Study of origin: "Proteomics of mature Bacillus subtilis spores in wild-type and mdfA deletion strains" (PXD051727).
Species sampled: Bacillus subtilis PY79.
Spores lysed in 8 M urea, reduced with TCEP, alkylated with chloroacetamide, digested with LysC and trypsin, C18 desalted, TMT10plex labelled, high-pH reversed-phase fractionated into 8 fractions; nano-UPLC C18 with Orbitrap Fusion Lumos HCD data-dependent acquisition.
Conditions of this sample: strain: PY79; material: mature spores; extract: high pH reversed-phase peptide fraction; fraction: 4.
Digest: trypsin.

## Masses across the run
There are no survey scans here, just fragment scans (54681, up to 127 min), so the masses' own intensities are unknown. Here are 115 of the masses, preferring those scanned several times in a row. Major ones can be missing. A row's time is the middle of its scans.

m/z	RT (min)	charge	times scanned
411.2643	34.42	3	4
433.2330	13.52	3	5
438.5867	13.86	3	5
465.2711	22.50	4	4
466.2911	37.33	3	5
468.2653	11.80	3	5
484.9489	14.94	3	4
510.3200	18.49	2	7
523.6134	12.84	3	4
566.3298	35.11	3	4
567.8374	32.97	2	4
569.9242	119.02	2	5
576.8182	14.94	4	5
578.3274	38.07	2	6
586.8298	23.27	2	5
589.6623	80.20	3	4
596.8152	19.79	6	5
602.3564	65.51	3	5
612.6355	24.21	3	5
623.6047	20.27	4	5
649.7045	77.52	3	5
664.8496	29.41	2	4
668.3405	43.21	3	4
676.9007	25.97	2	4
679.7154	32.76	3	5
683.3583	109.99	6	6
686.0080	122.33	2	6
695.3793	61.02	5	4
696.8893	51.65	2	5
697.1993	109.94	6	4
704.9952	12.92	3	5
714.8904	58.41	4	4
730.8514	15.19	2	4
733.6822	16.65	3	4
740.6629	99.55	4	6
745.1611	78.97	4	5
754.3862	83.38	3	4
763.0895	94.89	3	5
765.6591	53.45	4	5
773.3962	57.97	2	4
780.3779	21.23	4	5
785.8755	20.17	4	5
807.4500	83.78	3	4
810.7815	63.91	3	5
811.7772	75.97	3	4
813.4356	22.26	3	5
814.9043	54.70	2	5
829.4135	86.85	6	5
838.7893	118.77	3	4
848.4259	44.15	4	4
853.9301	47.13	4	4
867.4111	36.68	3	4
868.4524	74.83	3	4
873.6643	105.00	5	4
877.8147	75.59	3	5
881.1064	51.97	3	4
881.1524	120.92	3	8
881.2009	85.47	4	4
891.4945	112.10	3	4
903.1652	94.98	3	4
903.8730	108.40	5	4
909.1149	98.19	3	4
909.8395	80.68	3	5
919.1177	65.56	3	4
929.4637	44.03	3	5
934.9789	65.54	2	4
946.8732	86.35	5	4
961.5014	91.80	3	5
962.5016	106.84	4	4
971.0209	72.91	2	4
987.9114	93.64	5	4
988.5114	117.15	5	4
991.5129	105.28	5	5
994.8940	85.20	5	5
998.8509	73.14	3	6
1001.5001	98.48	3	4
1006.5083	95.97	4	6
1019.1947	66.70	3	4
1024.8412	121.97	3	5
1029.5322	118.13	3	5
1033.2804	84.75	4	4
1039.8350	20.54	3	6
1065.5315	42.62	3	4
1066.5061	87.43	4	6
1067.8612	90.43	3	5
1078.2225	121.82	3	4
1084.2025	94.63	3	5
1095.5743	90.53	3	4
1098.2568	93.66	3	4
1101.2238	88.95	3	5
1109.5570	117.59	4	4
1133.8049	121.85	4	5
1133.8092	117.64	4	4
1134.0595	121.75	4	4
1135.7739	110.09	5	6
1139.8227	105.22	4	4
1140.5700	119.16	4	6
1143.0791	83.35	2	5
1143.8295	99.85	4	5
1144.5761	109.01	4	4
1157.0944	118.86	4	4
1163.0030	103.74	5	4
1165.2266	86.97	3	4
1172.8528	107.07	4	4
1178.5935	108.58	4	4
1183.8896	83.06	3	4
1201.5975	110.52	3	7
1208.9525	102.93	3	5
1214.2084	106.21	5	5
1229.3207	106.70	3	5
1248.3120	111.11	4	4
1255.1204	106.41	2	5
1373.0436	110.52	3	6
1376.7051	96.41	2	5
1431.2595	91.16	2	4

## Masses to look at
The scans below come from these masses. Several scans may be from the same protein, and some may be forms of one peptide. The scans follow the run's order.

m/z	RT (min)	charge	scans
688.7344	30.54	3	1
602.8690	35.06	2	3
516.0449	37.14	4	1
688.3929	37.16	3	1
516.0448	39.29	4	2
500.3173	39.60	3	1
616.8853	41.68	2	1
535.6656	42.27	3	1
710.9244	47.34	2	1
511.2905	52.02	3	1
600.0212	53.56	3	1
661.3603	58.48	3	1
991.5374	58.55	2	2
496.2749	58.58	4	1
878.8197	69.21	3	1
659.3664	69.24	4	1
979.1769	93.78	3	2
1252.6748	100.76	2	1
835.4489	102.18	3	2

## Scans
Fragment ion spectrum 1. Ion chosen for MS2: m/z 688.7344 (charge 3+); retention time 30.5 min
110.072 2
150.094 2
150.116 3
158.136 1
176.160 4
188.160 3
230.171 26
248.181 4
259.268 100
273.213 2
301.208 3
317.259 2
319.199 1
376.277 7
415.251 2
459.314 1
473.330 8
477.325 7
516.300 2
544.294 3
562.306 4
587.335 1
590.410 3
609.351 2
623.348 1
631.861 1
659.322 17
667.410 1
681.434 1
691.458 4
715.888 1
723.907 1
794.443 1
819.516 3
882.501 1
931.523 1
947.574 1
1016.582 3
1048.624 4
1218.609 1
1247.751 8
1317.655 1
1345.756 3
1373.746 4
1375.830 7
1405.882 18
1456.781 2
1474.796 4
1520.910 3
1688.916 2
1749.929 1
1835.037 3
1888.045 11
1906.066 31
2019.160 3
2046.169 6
Peaks accounted for: 376.277: y1, 477.325: y2, 590.410: y3, 691.458: y4, 819.516: y5, 947.574: y6, 1048.624: y7, 1405.882: y8, 1520.910: y9, 882.501: y11++, 301.208: b1, 415.251: b2, 544.294: b3, 659.322: b4, 1016.582: b5, 623.348: b7++, 1373.746: b8, 1474.796: b9, 794.443: b10++, 1688.916: b11, 459.314: y2-H2O, 1456.781: b9-H2O, 273.213: a1, 516.300: a3, 1345.756: a8, 230.171: cleaved tag
Candidate: (+229.16)-ANEN(+0.98)K(+229.16)TQQTITK(+229.16)
Match probability: 0.99
Protein: Riboflavin synthase (ribE, P16440)

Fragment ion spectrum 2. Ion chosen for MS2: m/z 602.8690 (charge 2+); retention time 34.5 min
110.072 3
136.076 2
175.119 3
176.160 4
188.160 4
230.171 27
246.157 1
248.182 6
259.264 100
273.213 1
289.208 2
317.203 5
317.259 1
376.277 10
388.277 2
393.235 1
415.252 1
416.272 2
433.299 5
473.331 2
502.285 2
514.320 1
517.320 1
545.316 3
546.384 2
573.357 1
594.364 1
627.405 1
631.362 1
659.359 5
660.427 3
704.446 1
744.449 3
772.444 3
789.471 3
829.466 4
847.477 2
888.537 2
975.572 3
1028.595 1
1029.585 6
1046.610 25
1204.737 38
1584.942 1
Peaks accounted for: 376.277: y1, 433.299: y2, 546.384: y3, 660.427: y4, 789.471: y5, 888.537: y6, 317.203: b1, 416.272: b2, 545.316: b3, 659.359: b4, 772.444: b5, 829.466: b6, 289.208: a1, 388.277: a2, 517.320: a3, 631.362: a4, 744.449: a5, 594.364: precursor-NH3++, 1204.737: precursor, 230.171: cleaved tag
Candidate: (+229.16)-SVENLGK(+229.16)
Match probability: 0.99
Protein: ABC transporter glutamine-binding protein GlnH (glnH, O34563)

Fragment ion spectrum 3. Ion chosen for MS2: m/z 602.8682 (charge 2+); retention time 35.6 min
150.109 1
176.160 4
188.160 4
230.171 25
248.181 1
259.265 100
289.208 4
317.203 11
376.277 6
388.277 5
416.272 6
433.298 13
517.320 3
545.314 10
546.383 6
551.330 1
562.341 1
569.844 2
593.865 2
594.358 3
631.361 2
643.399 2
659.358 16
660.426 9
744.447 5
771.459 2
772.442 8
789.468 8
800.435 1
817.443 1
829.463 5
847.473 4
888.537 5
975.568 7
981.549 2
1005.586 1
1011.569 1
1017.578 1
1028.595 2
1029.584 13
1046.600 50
Same precursor as scan 2. Shared peaks include scan 2's b5, b6, y1, y2, y3, y4, y5 and y6.
Peaks accounted for: 376.277: y1, 433.298: y2, 546.383: y3, 660.426: y4, 789.468: y5, 888.537: y6, 317.203: b1, 416.272: b2, 545.314: b3, 659.358: b4, 772.442: b5, 829.463: b6, 643.399: y4-NH3, 771.459: y5-H2O, 289.208: a1, 388.277: a2, 517.320: a3, 631.361: a4, 744.447: a5, 593.865: precursor-H2O++, 594.358: precursor-NH3++, 230.171: cleaved tag
Candidate: (+229.16)-SVENLGK(+229.16)
Match probability: 0.99
Protein: ABC transporter glutamine-binding protein GlnH (glnH, O34563)

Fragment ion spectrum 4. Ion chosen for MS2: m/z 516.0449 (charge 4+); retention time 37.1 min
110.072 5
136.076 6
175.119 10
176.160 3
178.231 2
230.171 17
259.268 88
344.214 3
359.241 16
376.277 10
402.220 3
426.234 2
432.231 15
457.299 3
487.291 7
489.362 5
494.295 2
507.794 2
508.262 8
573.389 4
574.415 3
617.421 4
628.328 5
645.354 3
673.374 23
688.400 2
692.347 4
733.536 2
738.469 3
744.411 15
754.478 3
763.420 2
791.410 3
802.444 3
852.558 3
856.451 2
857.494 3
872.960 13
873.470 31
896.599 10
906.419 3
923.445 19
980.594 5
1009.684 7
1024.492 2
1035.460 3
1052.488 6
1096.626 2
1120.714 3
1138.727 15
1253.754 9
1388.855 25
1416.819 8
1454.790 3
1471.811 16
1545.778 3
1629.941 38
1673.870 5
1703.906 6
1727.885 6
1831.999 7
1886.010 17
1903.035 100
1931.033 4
Peaks accounted for: 376.277: y1, 733.536: y2, 896.599: y3, 1009.684: y4, 1138.727: y5, 1253.754: y6, 1416.819: y7, 1629.941: y9, 432.231: b2, 645.354: b4, 923.445: b6, 1052.488: b7, 1120.714: y5-H2O, 628.328: b4-NH3, 906.419: b6-NH3, 1035.460: b7-NH3, 1024.492: a7, 136.076: imm Y, 230.171: cleaved tag
Candidate: (+229.16)-SDGRYDEIYK(+229.16)K(+229.16)
Match probability: 0.99
Protein: ABC transporter glutamine-binding protein GlnH (glnH, O34563)

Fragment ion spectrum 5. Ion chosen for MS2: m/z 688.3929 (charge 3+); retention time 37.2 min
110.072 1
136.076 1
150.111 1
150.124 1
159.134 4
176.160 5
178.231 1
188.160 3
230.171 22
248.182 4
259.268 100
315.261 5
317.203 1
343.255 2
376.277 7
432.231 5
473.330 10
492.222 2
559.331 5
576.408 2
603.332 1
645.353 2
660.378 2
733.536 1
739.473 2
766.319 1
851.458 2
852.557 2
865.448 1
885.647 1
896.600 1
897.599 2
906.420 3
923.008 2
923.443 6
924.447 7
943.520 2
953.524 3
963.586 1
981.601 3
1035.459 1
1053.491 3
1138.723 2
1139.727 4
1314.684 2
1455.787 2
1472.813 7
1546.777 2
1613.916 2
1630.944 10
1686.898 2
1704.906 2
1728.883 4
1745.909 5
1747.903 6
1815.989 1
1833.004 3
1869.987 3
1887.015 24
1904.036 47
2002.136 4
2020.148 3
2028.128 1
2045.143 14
Peaks accounted for: 376.277: y1, 733.536: y2, 896.600: y3, 1138.723: y5, 317.203: b1, 432.231: b2, 645.353: b4, 923.443: b6, 906.420: b6-NH3, 1035.459: b7-NH3, 136.076: imm Y, 230.171: cleaved tag, 897.599: y3 isotope, 924.447: b6 isotope, 1139.727: y5 isotope
Candidate: (+229.16)-SDGRYDEIYK(+229.16)K(+229.16) picked at isotope +2
Match probability: 0.90
Protein: ABC transporter glutamine-binding protein GlnH (glnH, O34563)

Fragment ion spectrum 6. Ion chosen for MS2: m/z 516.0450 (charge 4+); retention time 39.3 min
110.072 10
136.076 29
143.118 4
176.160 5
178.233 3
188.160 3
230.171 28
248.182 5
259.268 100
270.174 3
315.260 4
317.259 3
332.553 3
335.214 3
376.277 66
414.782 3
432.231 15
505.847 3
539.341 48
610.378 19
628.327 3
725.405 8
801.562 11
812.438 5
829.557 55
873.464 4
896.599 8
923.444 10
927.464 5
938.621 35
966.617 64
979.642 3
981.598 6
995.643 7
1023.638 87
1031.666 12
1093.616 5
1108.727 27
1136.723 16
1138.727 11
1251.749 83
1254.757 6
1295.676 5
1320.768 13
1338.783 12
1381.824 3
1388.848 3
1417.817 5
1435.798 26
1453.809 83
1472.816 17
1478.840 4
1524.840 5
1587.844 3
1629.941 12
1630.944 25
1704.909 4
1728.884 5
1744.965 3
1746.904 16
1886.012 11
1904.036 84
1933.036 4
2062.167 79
Same precursor as scan 4, but 2 min later. The peaks in common include scan 4's b2, b6, y1, y3, y5 and y9.
Peaks accounted for: 376.277: y1, 896.599: y3, 1138.727: y5, 1629.941: y9, 1744.965: y10, 432.231: b2, 923.444: b6, 628.327: b4-NH3, 136.076: imm Y, 230.171: cleaved tag
Candidate: (+229.16)-SDGRYDEIYK(+229.16)K(+229.16)
Match probability: 0.75
Other possibilities: (+229.16)-SDGRYDEIK(+229.16)YK(+229.16) (0.10)
Protein: ABC transporter glutamine-binding protein GlnH (glnH, O34563), if the peptide is right

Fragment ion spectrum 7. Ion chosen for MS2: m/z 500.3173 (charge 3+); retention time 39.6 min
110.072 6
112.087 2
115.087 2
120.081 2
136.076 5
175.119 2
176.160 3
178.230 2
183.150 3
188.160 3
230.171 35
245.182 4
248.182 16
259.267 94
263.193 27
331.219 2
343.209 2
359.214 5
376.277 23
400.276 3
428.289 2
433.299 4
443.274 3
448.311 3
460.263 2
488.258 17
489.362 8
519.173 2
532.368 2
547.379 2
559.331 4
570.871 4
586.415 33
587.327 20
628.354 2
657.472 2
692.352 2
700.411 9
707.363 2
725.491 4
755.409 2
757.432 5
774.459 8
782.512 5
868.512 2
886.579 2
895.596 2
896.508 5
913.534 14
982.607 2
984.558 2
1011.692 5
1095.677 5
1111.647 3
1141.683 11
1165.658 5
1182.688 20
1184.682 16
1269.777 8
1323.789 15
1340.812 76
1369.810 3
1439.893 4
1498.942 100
Peaks accounted for: 376.277: y1, 489.362: y2, 245.182: y2++, 586.415: y3, 400.276: y5++, 1011.692: y7, 570.871: y8++, 359.214: b1, 488.258: b2, 587.327: b3, 700.411: b4, 757.432: b5, 913.534: b6, 725.491: y4-NH3, 782.512: y5-NH3, 895.596: y6-NH3, 896.508: b6-NH3, 331.219: a1, 460.263: a2, 559.331: a3, 1498.942: precursor, 112.087: imm R-NH3, 230.171: cleaved tag
Candidate: (+229.16)-EEVIGRPIK(+229.16)
Match probability: 0.99
Protein: Putative sigma L-dependent transcriptional regulator YqiR (yqiR, P54529)

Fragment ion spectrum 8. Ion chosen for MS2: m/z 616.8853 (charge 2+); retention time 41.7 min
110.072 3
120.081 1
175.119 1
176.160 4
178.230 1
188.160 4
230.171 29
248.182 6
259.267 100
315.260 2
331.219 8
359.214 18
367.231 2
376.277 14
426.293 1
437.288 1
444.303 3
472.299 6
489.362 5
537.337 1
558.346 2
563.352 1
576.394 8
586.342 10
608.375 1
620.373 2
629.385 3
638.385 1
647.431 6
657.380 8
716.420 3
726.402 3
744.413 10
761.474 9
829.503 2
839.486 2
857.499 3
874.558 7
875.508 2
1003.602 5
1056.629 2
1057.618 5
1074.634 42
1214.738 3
Peaks accounted for: 376.277: y1, 489.362: y2, 576.394: y3, 647.431: y4, 761.474: y5, 874.558: y6, 359.214: b1, 472.299: b2, 586.342: b3, 657.380: b4, 744.413: b5, 857.499: b6, 726.402: b5-H2O, 839.486: b6-H2O, 331.219: a1, 444.303: a2, 558.346: a3, 629.385: a4, 716.420: a5, 829.503: a6, 608.375: precursor-NH3++, 230.171: cleaved tag
Candidate: (+229.16)-EINASLK(+229.16)
Match probability: 0.99
Protein: ABC transporter glutamine-binding protein GlnH (glnH, O34563)

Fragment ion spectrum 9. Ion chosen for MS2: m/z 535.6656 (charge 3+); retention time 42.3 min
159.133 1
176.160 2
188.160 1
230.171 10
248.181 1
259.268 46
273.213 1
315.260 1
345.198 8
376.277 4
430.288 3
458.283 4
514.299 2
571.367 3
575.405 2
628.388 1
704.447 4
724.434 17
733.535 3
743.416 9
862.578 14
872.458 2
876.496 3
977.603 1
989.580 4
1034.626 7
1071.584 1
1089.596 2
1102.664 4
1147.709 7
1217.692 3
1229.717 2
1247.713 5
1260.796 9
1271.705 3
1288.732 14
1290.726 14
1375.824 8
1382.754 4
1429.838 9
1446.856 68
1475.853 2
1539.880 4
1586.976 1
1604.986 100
Peaks accounted for: 376.277: y1, 733.535: y2, 862.578: y3, 977.603: y4, 1034.626: y5, 1147.709: y6, 1260.796: y7, 345.198: b1, 458.283: b2, 571.367: b3, 628.388: b4, 743.416: b5, 872.458: b6, 1229.717: b7, 430.288: a2, 1604.986: precursor, 230.171: cleaved tag
Candidate: (+229.16)-DILGDEK(+229.16)K(+229.16)
Match probability: 0.99
Protein: ABC transporter glutamine-binding protein GlnH (glnH, O34563)

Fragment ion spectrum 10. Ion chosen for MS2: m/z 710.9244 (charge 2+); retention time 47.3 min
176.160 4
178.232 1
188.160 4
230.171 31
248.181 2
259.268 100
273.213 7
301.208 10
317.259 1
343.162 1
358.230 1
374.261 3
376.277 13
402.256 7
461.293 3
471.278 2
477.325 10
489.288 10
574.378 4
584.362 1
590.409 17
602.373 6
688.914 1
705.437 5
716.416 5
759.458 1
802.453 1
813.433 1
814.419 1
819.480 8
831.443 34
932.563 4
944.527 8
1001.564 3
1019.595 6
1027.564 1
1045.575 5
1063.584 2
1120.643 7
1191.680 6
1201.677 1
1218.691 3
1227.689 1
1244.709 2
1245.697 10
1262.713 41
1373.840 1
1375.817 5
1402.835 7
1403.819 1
Peaks accounted for: 376.277: y1, 477.325: y2, 590.409: y3, 705.437: y4, 819.480: y5, 932.563: y6, 1019.595: y7, 1120.643: y8, 301.208: b1, 402.256: b2, 489.288: b3, 602.373: b4, 716.416: b5, 831.443: b6, 944.527: b7, 1045.575: b8, 802.453: y5-NH3, 471.278: b3-H2O, 584.362: b4-H2O, 813.433: b6-H2O, 814.419: b6-NH3, 1027.564: b8-H2O, 273.213: a1, 374.261: a2, 461.293: a3, 574.378: a4, 343.162: int. LND, 230.171: cleaved tag
Candidate: (+229.16)-ATSLNDLTK(+229.16)
Match probability: 0.99
Protein: Riboflavin synthase (ribE, P16440)

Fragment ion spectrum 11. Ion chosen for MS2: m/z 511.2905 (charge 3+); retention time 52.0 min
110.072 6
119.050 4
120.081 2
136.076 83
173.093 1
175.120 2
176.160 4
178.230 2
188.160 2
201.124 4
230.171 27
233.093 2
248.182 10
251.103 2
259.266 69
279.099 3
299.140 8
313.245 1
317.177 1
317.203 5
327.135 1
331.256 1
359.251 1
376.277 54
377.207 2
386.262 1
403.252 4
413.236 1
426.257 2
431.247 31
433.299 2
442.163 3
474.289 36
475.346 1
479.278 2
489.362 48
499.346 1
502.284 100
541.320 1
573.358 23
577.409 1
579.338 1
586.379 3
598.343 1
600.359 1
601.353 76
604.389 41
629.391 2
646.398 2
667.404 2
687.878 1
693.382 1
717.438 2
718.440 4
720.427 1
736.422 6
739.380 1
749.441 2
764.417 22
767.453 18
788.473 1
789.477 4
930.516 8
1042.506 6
Peaks accounted for: 376.277: y1, 489.362: y2, 604.389: y3, 767.453: y4, 930.516: y5, 317.203: b1, 431.247: b2, 502.284: b3, 601.353: b4, 764.417: b5, 1042.506: b7, 359.251: y1-NH3, 586.379: y3-H2O, 749.441: y4-H2O, 413.236: b2-H2O, 403.252: a2, 474.289: a3, 573.358: a4, 736.422: a5, 251.103: int. YD-CO, 279.099: int. YD, 299.140: int. YY-CO, 327.135: int. YY, 442.163: int. YYD, 136.076: imm Y, 230.171: cleaved tag
Candidate: (+229.16)-SNAVYYDLK(+229.16) picked at isotope +1
Match probability: 0.99
Protein: Riboflavin synthase (ribE, P16440)

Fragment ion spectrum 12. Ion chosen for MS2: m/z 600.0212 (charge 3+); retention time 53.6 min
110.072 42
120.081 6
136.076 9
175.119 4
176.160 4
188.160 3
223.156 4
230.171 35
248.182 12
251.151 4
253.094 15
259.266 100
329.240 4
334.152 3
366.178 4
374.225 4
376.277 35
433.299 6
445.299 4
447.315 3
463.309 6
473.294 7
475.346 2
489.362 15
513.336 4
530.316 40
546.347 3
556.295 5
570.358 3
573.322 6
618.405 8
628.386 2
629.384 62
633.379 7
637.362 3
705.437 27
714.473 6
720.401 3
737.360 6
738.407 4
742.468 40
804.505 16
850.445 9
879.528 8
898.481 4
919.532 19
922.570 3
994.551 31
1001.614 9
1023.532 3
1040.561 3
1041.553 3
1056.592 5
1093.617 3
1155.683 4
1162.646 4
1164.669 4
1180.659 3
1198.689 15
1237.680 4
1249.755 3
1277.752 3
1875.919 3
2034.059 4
Peaks accounted for: 376.277: y1, 489.362: y2, 618.405: y3, 705.437: y4, 804.505: y5, 919.532: y6, 1056.592: y7, 374.225: b2, 473.294: b3, 530.316: b4, 629.384: b5, 742.468: b6, 879.528: b7, 994.551: b8, 1093.617: b9, 1180.659: b10, 1162.646: b10-H2O, 445.299: a3, 714.473: a6, 223.156: int. IH-CO, 251.151: int. IH, 253.094: int. HD, 366.178: int. IHD, 110.072: imm H, 230.171: cleaved tag
Candidate: (+229.16)-GSVGVIHDVSEIK(+229.16)
Match probability: 0.99
Protein: Putative sigma L-dependent transcriptional regulator YqiR (yqiR, P54529)

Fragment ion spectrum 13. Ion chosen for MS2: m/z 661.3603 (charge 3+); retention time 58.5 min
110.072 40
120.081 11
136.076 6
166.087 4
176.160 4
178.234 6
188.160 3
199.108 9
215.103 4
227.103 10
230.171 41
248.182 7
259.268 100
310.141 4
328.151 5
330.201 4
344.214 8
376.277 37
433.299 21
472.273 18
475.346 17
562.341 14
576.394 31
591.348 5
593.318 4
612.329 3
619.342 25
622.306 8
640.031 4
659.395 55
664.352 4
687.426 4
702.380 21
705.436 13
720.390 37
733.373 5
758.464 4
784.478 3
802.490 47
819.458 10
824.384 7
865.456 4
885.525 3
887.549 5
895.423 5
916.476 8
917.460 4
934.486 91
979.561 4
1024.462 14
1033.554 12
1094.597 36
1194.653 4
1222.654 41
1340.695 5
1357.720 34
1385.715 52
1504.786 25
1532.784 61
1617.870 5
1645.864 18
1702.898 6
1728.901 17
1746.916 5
Peaks accounted for: 376.277: y1, 475.346: y2, 576.394: y3, 705.436: y4, 802.490: y5, 344.214: b1, 472.273: b2, 619.342: b3, 720.390: b4, 819.458: b5, 934.486: b6, 1033.554: b7, 687.426: y4-H2O, 784.478: y5-H2O, 885.525: y6-CH4SO, 702.380: b4-H2O, 916.476: b6-H2O, 917.460: b6-NH3, 591.348: a3, 640.031: precursor-CH4SO+++, 310.141: int. PET-H2O, 328.151: int. PET, 120.081: imm F, 230.171: cleaved tag
Candidate: (+229.16)-NQFTVDVM(+15.99)PETVK(+229.16)
Match probability: 0.99
Protein: Riboflavin synthase (ribE, P16440)

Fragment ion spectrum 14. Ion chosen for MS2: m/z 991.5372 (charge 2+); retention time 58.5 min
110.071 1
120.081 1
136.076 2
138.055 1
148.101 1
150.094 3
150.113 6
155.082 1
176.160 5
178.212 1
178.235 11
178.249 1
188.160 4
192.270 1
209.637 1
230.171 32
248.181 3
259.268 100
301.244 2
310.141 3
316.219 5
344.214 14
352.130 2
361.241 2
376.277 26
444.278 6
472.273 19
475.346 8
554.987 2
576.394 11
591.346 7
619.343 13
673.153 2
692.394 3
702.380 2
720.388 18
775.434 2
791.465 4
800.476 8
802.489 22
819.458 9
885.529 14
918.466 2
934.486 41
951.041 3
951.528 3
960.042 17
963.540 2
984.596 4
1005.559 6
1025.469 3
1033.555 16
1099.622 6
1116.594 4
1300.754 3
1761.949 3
Same neutral mass as scan 13, in a different charge state and at about the same time. Recurring here: scan 13's b4, b5, b6, b7, y1, y2, y3 and y5.
Peaks accounted for: 376.277: y1, 475.346: y2, 576.394: y3, 802.489: y5, 344.214: b1, 472.273: b2, 619.343: b3, 720.388: b4, 819.458: b5, 934.486: b6, 1033.555: b7, 885.529: y6-CH4SO, 984.596: y7-CH4SO, 1099.622: y8-CH4SO, 702.380: b4-H2O, 1116.594: b8-CH4SO, 316.219: a1, 444.278: a2, 591.346: a3, 692.394: a4, 791.465: a5, 1005.559: a7, 120.081: imm F, 230.171: cleaved tag
Candidate: (+229.16)-NQFTVDVM(+15.99)PETVK(+229.16)
Match probability: 0.99
Protein: Riboflavin synthase (ribE, P16440)

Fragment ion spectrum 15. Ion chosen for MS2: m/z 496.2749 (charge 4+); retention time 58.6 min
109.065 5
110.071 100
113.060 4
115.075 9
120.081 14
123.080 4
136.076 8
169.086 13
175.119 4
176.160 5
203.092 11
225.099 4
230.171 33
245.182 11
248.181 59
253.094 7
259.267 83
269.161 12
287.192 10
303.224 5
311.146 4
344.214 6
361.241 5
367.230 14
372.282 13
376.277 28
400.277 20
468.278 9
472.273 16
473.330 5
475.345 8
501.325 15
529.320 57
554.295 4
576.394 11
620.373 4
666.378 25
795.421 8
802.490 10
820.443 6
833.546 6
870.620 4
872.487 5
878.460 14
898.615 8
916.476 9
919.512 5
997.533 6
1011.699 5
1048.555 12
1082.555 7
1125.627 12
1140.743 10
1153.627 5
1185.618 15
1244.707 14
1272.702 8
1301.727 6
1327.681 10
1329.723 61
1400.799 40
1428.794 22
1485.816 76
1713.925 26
Same neutral mass as scan 14, at another charge and at about the same time. The peaks in common include scan 14's b1, b2, y1, y2, y3 and y5.
Peaks accounted for: 376.277: y1, 475.345: y2, 576.394: y3, 802.490: y5, 344.214: b1, 472.273: b2, 916.476: b6-H2O, 120.081: imm F, 230.171: cleaved tag
Candidate: (+229.16)-NQFTVDVM(+15.99)PETVK(+229.16)
Match probability: 0.90
Protein: Riboflavin synthase (ribE, P16440)

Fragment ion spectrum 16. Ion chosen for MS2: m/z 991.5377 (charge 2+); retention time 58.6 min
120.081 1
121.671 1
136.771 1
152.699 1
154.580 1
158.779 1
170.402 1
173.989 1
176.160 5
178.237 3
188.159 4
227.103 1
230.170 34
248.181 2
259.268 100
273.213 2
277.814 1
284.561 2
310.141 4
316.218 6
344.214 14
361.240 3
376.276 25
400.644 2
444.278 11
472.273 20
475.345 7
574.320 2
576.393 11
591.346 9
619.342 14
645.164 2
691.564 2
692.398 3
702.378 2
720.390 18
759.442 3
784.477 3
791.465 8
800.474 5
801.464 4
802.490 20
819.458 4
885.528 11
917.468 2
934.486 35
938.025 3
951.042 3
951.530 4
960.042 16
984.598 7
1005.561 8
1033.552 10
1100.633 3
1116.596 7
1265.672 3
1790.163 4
The same precursor as scan 14 and at about the same time. Shared peaks include scan 14's b4, b5, b6, b7, y1, y2, y3 and y5.
Peaks accounted for: 376.276: y1, 475.345: y2, 576.393: y3, 802.490: y5, 344.214: b1, 472.273: b2, 619.342: b3, 720.390: b4, 819.458: b5, 934.486: b6, 1033.552: b7, 784.477: y5-H2O, 885.528: y6-CH4SO, 984.598: y7-CH4SO, 702.378: b4-H2O, 1116.596: b8-CH4SO, 316.218: a1, 444.278: a2, 591.346: a3, 692.398: a4, 791.465: a5, 1005.561: a7, 227.103: int. PE, 120.081: imm F, 230.170: cleaved tag
Candidate: (+229.16)-NQFTVDVM(+15.99)PETVK(+229.16)
Match probability: 0.99
Protein: Riboflavin synthase (ribE, P16440)

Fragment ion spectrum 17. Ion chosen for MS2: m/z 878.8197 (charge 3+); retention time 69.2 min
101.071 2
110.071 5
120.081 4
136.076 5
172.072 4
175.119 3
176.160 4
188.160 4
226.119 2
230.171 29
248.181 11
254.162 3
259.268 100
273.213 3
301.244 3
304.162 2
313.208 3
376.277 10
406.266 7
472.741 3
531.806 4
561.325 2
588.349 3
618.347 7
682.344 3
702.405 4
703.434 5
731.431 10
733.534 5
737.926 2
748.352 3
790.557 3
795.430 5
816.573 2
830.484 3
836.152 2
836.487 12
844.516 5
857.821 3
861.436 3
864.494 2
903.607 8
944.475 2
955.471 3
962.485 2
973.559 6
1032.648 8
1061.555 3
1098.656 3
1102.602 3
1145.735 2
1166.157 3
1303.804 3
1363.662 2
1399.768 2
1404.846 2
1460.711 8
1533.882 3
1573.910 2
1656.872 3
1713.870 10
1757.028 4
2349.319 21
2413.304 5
Peaks accounted for: 376.277: y1, 733.534: y2, 682.344: b4, 795.430: b5, 816.573: y3-CH4SO, 903.607: y4-CH4SO, 1032.648: y5-CH4SO, 1145.735: y6-CH4SO, 1303.804: y8-CH4SO, 1404.846: y9-CH4SO, 1533.882: y10-CH4SO, 561.325: b3-CH4SO, 618.347: b4-CH4SO, 731.431: b5-CH4SO, 844.516: b6-CH4SO, 973.559: b7-CH4SO, 1102.602: b8-CH4SO, 120.081: imm F, 230.171: cleaved tag
Candidate: (+229.16)-M(+15.99)FTGIIEETGTIESM(+15.99)K(+229.16)K(+229.16)
Match probability: 0.90
Protein: Riboflavin synthase (ribE, P16440)

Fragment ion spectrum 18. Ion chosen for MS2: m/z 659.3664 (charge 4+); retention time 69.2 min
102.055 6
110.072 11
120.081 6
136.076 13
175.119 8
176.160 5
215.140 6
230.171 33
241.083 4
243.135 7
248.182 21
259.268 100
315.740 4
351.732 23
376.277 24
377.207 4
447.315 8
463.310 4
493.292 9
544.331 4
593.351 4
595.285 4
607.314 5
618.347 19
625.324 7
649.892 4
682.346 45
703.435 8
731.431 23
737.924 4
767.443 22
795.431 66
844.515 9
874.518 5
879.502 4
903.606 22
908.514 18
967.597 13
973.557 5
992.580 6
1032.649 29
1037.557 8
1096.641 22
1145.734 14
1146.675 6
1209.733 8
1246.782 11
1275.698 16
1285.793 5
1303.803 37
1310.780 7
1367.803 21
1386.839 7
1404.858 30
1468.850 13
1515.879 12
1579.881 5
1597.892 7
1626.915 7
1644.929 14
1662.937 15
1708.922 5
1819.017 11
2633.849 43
The same neutral mass as scan 17, in a different charge state and at about the same time. Shared peaks include scan 17's b4, b5 and y1.
Peaks accounted for: 376.277: y1, 967.597: y4, 1096.641: y5, 1209.733: y6, 1310.780: y7, 1367.803: y8, 1468.850: y9, 1597.892: y10, 377.207: b1, 625.324: b3, 682.346: b4, 795.431: b5, 908.514: b6, 1037.557: b7, 903.606: y4-CH4SO, 1032.649: y5-CH4SO, 1145.734: y6-CH4SO, 1246.782: y7-CH4SO, 1303.803: y8-CH4SO, 1404.858: y9-CH4SO, 1579.881: y10-H2O, 1662.937: y11-CH4SO, 1708.922: y11-H2O, 607.314: b3-H2O, 618.347: b4-CH4SO, 731.431: b5-CH4SO, 844.515: b6-CH4SO, 973.557: b7-CH4SO, 102.055: imm E, 120.081: imm F, 230.171: cleaved tag
Candidate: (+229.16)-M(+15.99)FTGIIEETGTIESM(+15.99)K(+229.16)K(+229.16)
Match probability: 0.99
Protein: Riboflavin synthase (ribE, P16440)

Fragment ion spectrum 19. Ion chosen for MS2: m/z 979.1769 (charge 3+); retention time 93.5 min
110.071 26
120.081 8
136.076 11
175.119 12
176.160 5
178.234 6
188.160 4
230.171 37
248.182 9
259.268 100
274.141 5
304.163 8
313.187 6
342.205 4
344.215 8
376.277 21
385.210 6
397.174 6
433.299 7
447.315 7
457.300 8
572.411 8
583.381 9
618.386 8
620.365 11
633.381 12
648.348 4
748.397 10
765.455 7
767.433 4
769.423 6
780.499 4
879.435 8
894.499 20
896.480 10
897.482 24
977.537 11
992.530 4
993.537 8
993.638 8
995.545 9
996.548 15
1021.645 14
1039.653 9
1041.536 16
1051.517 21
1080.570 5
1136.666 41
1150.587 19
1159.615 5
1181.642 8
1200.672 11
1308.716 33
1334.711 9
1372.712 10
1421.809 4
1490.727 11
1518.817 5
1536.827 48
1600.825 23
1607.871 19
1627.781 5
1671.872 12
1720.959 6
Peaks accounted for: 175.119: y1, 304.163: y2, 748.397: y6, 879.435: y7, 1051.517: y9, 1150.587: y10, 1334.711: y12, 1200.672: b8, 1372.712: b10, 1600.825: b12, 1671.872: b13, 583.381: b3-NH3, 780.499: b5-CH4SO, 1021.645: b7-CH4SO, 1136.666: b8-CH4SO, 1308.716: b10-CH4SO, 1421.809: b11-CH4SO, 1536.827: b12-CH4SO, 1607.871: b13-CH4SO, 1720.959: b14-CH4SO, 572.411: a3, 230.171: cleaved tag
Candidate: (+229.16)-TRIPM(+15.99)LQN(+0.98)GDIDAIVATMTITEER picked at isotope +1
Match probability: 0.80
Protein: ABC transporter glutamine-binding protein GlnH (glnH, O34563), if the peptide is right

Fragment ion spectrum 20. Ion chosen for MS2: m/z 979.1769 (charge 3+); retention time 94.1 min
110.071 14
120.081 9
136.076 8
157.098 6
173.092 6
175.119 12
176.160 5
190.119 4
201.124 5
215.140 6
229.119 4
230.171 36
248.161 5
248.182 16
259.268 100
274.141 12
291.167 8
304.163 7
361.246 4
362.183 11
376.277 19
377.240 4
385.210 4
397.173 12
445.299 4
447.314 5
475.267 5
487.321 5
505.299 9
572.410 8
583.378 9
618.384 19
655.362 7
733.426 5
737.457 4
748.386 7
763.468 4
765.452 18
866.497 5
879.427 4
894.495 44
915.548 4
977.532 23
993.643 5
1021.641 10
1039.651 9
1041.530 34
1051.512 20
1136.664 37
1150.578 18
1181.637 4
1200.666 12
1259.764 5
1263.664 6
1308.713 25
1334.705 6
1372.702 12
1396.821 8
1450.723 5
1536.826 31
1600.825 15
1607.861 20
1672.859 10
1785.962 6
Peaks accounted for: 175.119: y1, 304.163: y2, 748.386: y6, 879.427: y7, 1051.512: y9, 1150.578: y10, 1263.664: y11, 1334.705: y12, 487.321: b2, 1200.666: b8, 1372.702: b10, 1600.825: b12, 583.378: b3-NH3, 1021.641: b7-CH4SO, 1136.664: b8-CH4SO, 1308.713: b10-CH4SO, 1536.826: b12-CH4SO, 1607.861: b13-CH4SO, 572.410: a3, 230.171: cleaved tag
Candidate: (+229.16)-TRIPM(+15.99)LQN(+0.98)GDIDAIVATMTITEER picked at isotope +1
Match probability: 0.85
Protein: ABC transporter glutamine-binding protein GlnH (glnH, O34563)

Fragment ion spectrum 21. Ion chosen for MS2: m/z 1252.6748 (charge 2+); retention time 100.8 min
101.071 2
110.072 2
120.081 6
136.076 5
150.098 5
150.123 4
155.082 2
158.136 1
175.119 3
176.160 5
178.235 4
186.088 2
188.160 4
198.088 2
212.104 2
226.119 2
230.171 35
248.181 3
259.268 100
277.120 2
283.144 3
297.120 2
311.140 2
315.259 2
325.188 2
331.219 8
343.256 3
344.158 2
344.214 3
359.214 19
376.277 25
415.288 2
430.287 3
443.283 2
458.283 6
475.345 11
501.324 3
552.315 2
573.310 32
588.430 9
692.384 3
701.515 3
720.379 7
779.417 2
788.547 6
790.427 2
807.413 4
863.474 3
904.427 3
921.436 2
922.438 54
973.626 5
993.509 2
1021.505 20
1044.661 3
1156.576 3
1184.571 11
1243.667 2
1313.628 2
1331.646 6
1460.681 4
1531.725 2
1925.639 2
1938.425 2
Peaks accounted for: 376.277: y1, 475.345: y2, 588.430: y3, 701.515: y4, 788.547: y5, 973.626: y7, 1044.661: y8, 359.214: b1, 458.283: b2, 573.310: b3, 720.379: b4, 807.413: b5, 922.438: b6, 1021.505: b7, 1184.571: b8, 1331.646: b9, 1460.681: b10, 1531.725: b11, 904.427: b6-H2O, 1313.628: b9-H2O, 331.219: a1, 430.287: a2, 692.384: a4, 779.417: a5, 993.509: a7, 1156.576: a8, 1243.667: precursor-H2O++, 186.088: int. GQ, 277.120: int. FE, 283.144: int. YF-CO, 311.140: int. YF, 344.158: int. AGQS, 101.071: imm Q, 120.081: imm F, 136.076: imm Y, 230.171: cleaved tag
Candidate: (+229.16)-EVDFSDVYFEAGQSLLVK(+229.16)
Match probability: 0.99
Protein: ABC transporter glutamine-binding protein GlnH (glnH, O34563)

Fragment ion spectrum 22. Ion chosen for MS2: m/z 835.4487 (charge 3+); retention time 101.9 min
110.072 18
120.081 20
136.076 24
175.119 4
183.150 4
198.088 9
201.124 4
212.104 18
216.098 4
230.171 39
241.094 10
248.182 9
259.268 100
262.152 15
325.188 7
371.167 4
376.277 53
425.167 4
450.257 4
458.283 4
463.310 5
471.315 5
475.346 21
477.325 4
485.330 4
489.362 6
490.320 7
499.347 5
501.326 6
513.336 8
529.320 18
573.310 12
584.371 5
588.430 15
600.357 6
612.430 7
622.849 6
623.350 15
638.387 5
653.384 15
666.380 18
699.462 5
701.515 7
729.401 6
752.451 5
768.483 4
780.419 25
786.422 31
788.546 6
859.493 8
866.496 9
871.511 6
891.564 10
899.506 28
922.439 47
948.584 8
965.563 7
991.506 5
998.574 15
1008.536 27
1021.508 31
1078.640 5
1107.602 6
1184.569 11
The same neutral mass as scan 21, at another charge. The peaks in common include scan 21's b6, b7, b8, y1, y2, y3, y4 and y5.
Peaks accounted for: 376.277: y1, 475.346: y2, 588.430: y3, 701.515: y4, 788.546: y5, 458.283: b2, 573.310: b3, 922.439: b6, 1021.508: b7, 1184.569: b8, 120.081: imm F, 136.076: imm Y, 230.171: cleaved tag
Candidate: (+229.16)-EVDFSDVYFEAGQSLLVK(+229.16)
Match probability: 0.99
Protein: ABC transporter glutamine-binding protein GlnH (glnH, O34563)

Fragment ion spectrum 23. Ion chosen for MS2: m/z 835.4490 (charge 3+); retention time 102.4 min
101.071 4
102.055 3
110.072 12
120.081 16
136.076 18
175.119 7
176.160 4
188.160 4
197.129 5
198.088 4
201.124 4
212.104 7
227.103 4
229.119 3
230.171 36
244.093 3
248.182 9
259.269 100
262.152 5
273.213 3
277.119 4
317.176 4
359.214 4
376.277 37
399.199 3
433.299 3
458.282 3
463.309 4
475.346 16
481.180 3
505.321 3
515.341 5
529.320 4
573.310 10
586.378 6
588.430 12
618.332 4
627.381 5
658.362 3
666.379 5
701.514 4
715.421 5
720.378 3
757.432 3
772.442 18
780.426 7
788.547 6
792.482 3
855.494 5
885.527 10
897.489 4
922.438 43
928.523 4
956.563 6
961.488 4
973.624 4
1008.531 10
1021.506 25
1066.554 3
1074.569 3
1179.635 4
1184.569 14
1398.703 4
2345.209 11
The same precursor as scan 22 and at about the same time. The peaks in common include that scan's b6, b7, b8, y1, y2, y3, y4 and y5.
Peaks accounted for: 376.277: y1, 475.346: y2, 588.430: y3, 701.514: y4, 788.547: y5, 973.624: y7, 359.214: b1, 458.282: b2, 573.310: b3, 720.378: b4, 922.438: b6, 1021.506: b7, 1184.569: b8, 101.071: imm Q, 102.055: imm E, 120.081: imm F, 136.076: imm Y, 230.171: cleaved tag
Candidate: (+229.16)-EVDFSDVYFEAGQSLLVK(+229.16)
Match probability: 0.99
Protein: ABC transporter glutamine-binding protein GlnH (glnH, O34563)

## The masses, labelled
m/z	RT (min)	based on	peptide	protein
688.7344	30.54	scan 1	(+229.16)-ANEN(+0.98)K(+229.16)TQQTITK(+229.16)	ribE
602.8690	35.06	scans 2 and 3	(+229.16)-SVENLGK(+229.16)	glnH
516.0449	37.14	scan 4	(+229.16)-SDGRYDEIYK(+229.16)K(+229.16)	glnH
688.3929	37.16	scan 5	(+229.16)-SDGRYDEIYK(+229.16)K(+229.16) picked at isotope +2	glnH
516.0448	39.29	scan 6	(+229.16)-SDGRYDEIYK(+229.16)K(+229.16) (uncertain)	glnH, if the peptide is right
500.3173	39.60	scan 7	(+229.16)-EEVIGRPIK(+229.16)	yqiR
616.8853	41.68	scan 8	(+229.16)-EINASLK(+229.16)	glnH
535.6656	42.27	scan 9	(+229.16)-DILGDEK(+229.16)K(+229.16)	glnH
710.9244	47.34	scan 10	(+229.16)-ATSLNDLTK(+229.16)	ribE
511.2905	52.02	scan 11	(+229.16)-SNAVYYDLK(+229.16) picked at isotope +1	ribE
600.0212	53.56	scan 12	(+229.16)-GSVGVIHDVSEIK(+229.16)	yqiR
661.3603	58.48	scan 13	(+229.16)-NQFTVDVM(+15.99)PETVK(+229.16)	ribE
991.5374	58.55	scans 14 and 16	(+229.16)-NQFTVDVM(+15.99)PETVK(+229.16)	ribE
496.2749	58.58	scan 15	(+229.16)-NQFTVDVM(+15.99)PETVK(+229.16)	ribE
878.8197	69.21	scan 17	(+229.16)-M(+15.99)FTGIIEETGTIESM(+15.99)K(+229.16)K(+229.16)	ribE
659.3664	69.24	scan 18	(+229.16)-M(+15.99)FTGIIEETGTIESM(+15.99)K(+229.16)K(+229.16)	ribE
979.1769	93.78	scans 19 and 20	(+229.16)-TRIPM(+15.99)LQN(+0.98)GDIDAIVATMTITEER picked at isotope +1	glnH
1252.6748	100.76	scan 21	(+229.16)-EVDFSDVYFEAGQSLLVK(+229.16)	glnH
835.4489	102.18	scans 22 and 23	(+229.16)-EVDFSDVYFEAGQSLLVK(+229.16)	glnH

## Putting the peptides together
- Scans 1, 10, 11, 13, 14, 15, 16, 17 and 18: 5 peptides of Riboflavin synthase (ribE, P16440). These scans cover residues 1-17, 56-77, 115-123 and 196-207 of its 215 residues.
- Scans 2, 3, 4, 5, 8, 9, 20, 21, 22 and 23: 6 peptides of ABC transporter glutamine-binding protein GlnH (glnH, O34563). These scans cover residues 83-90, 100-123, 126-143, 150-156, 245-251 and 255-265 of its 273 residues. Scans 6 and 19 may belong here too.
- Scans 7 and 12: 2 peptides of Putative sigma L-dependent transcriptional regulator YqiR (yqiR, P54529). These scans cover residues 155-163 and 331-343 of its 692 residues.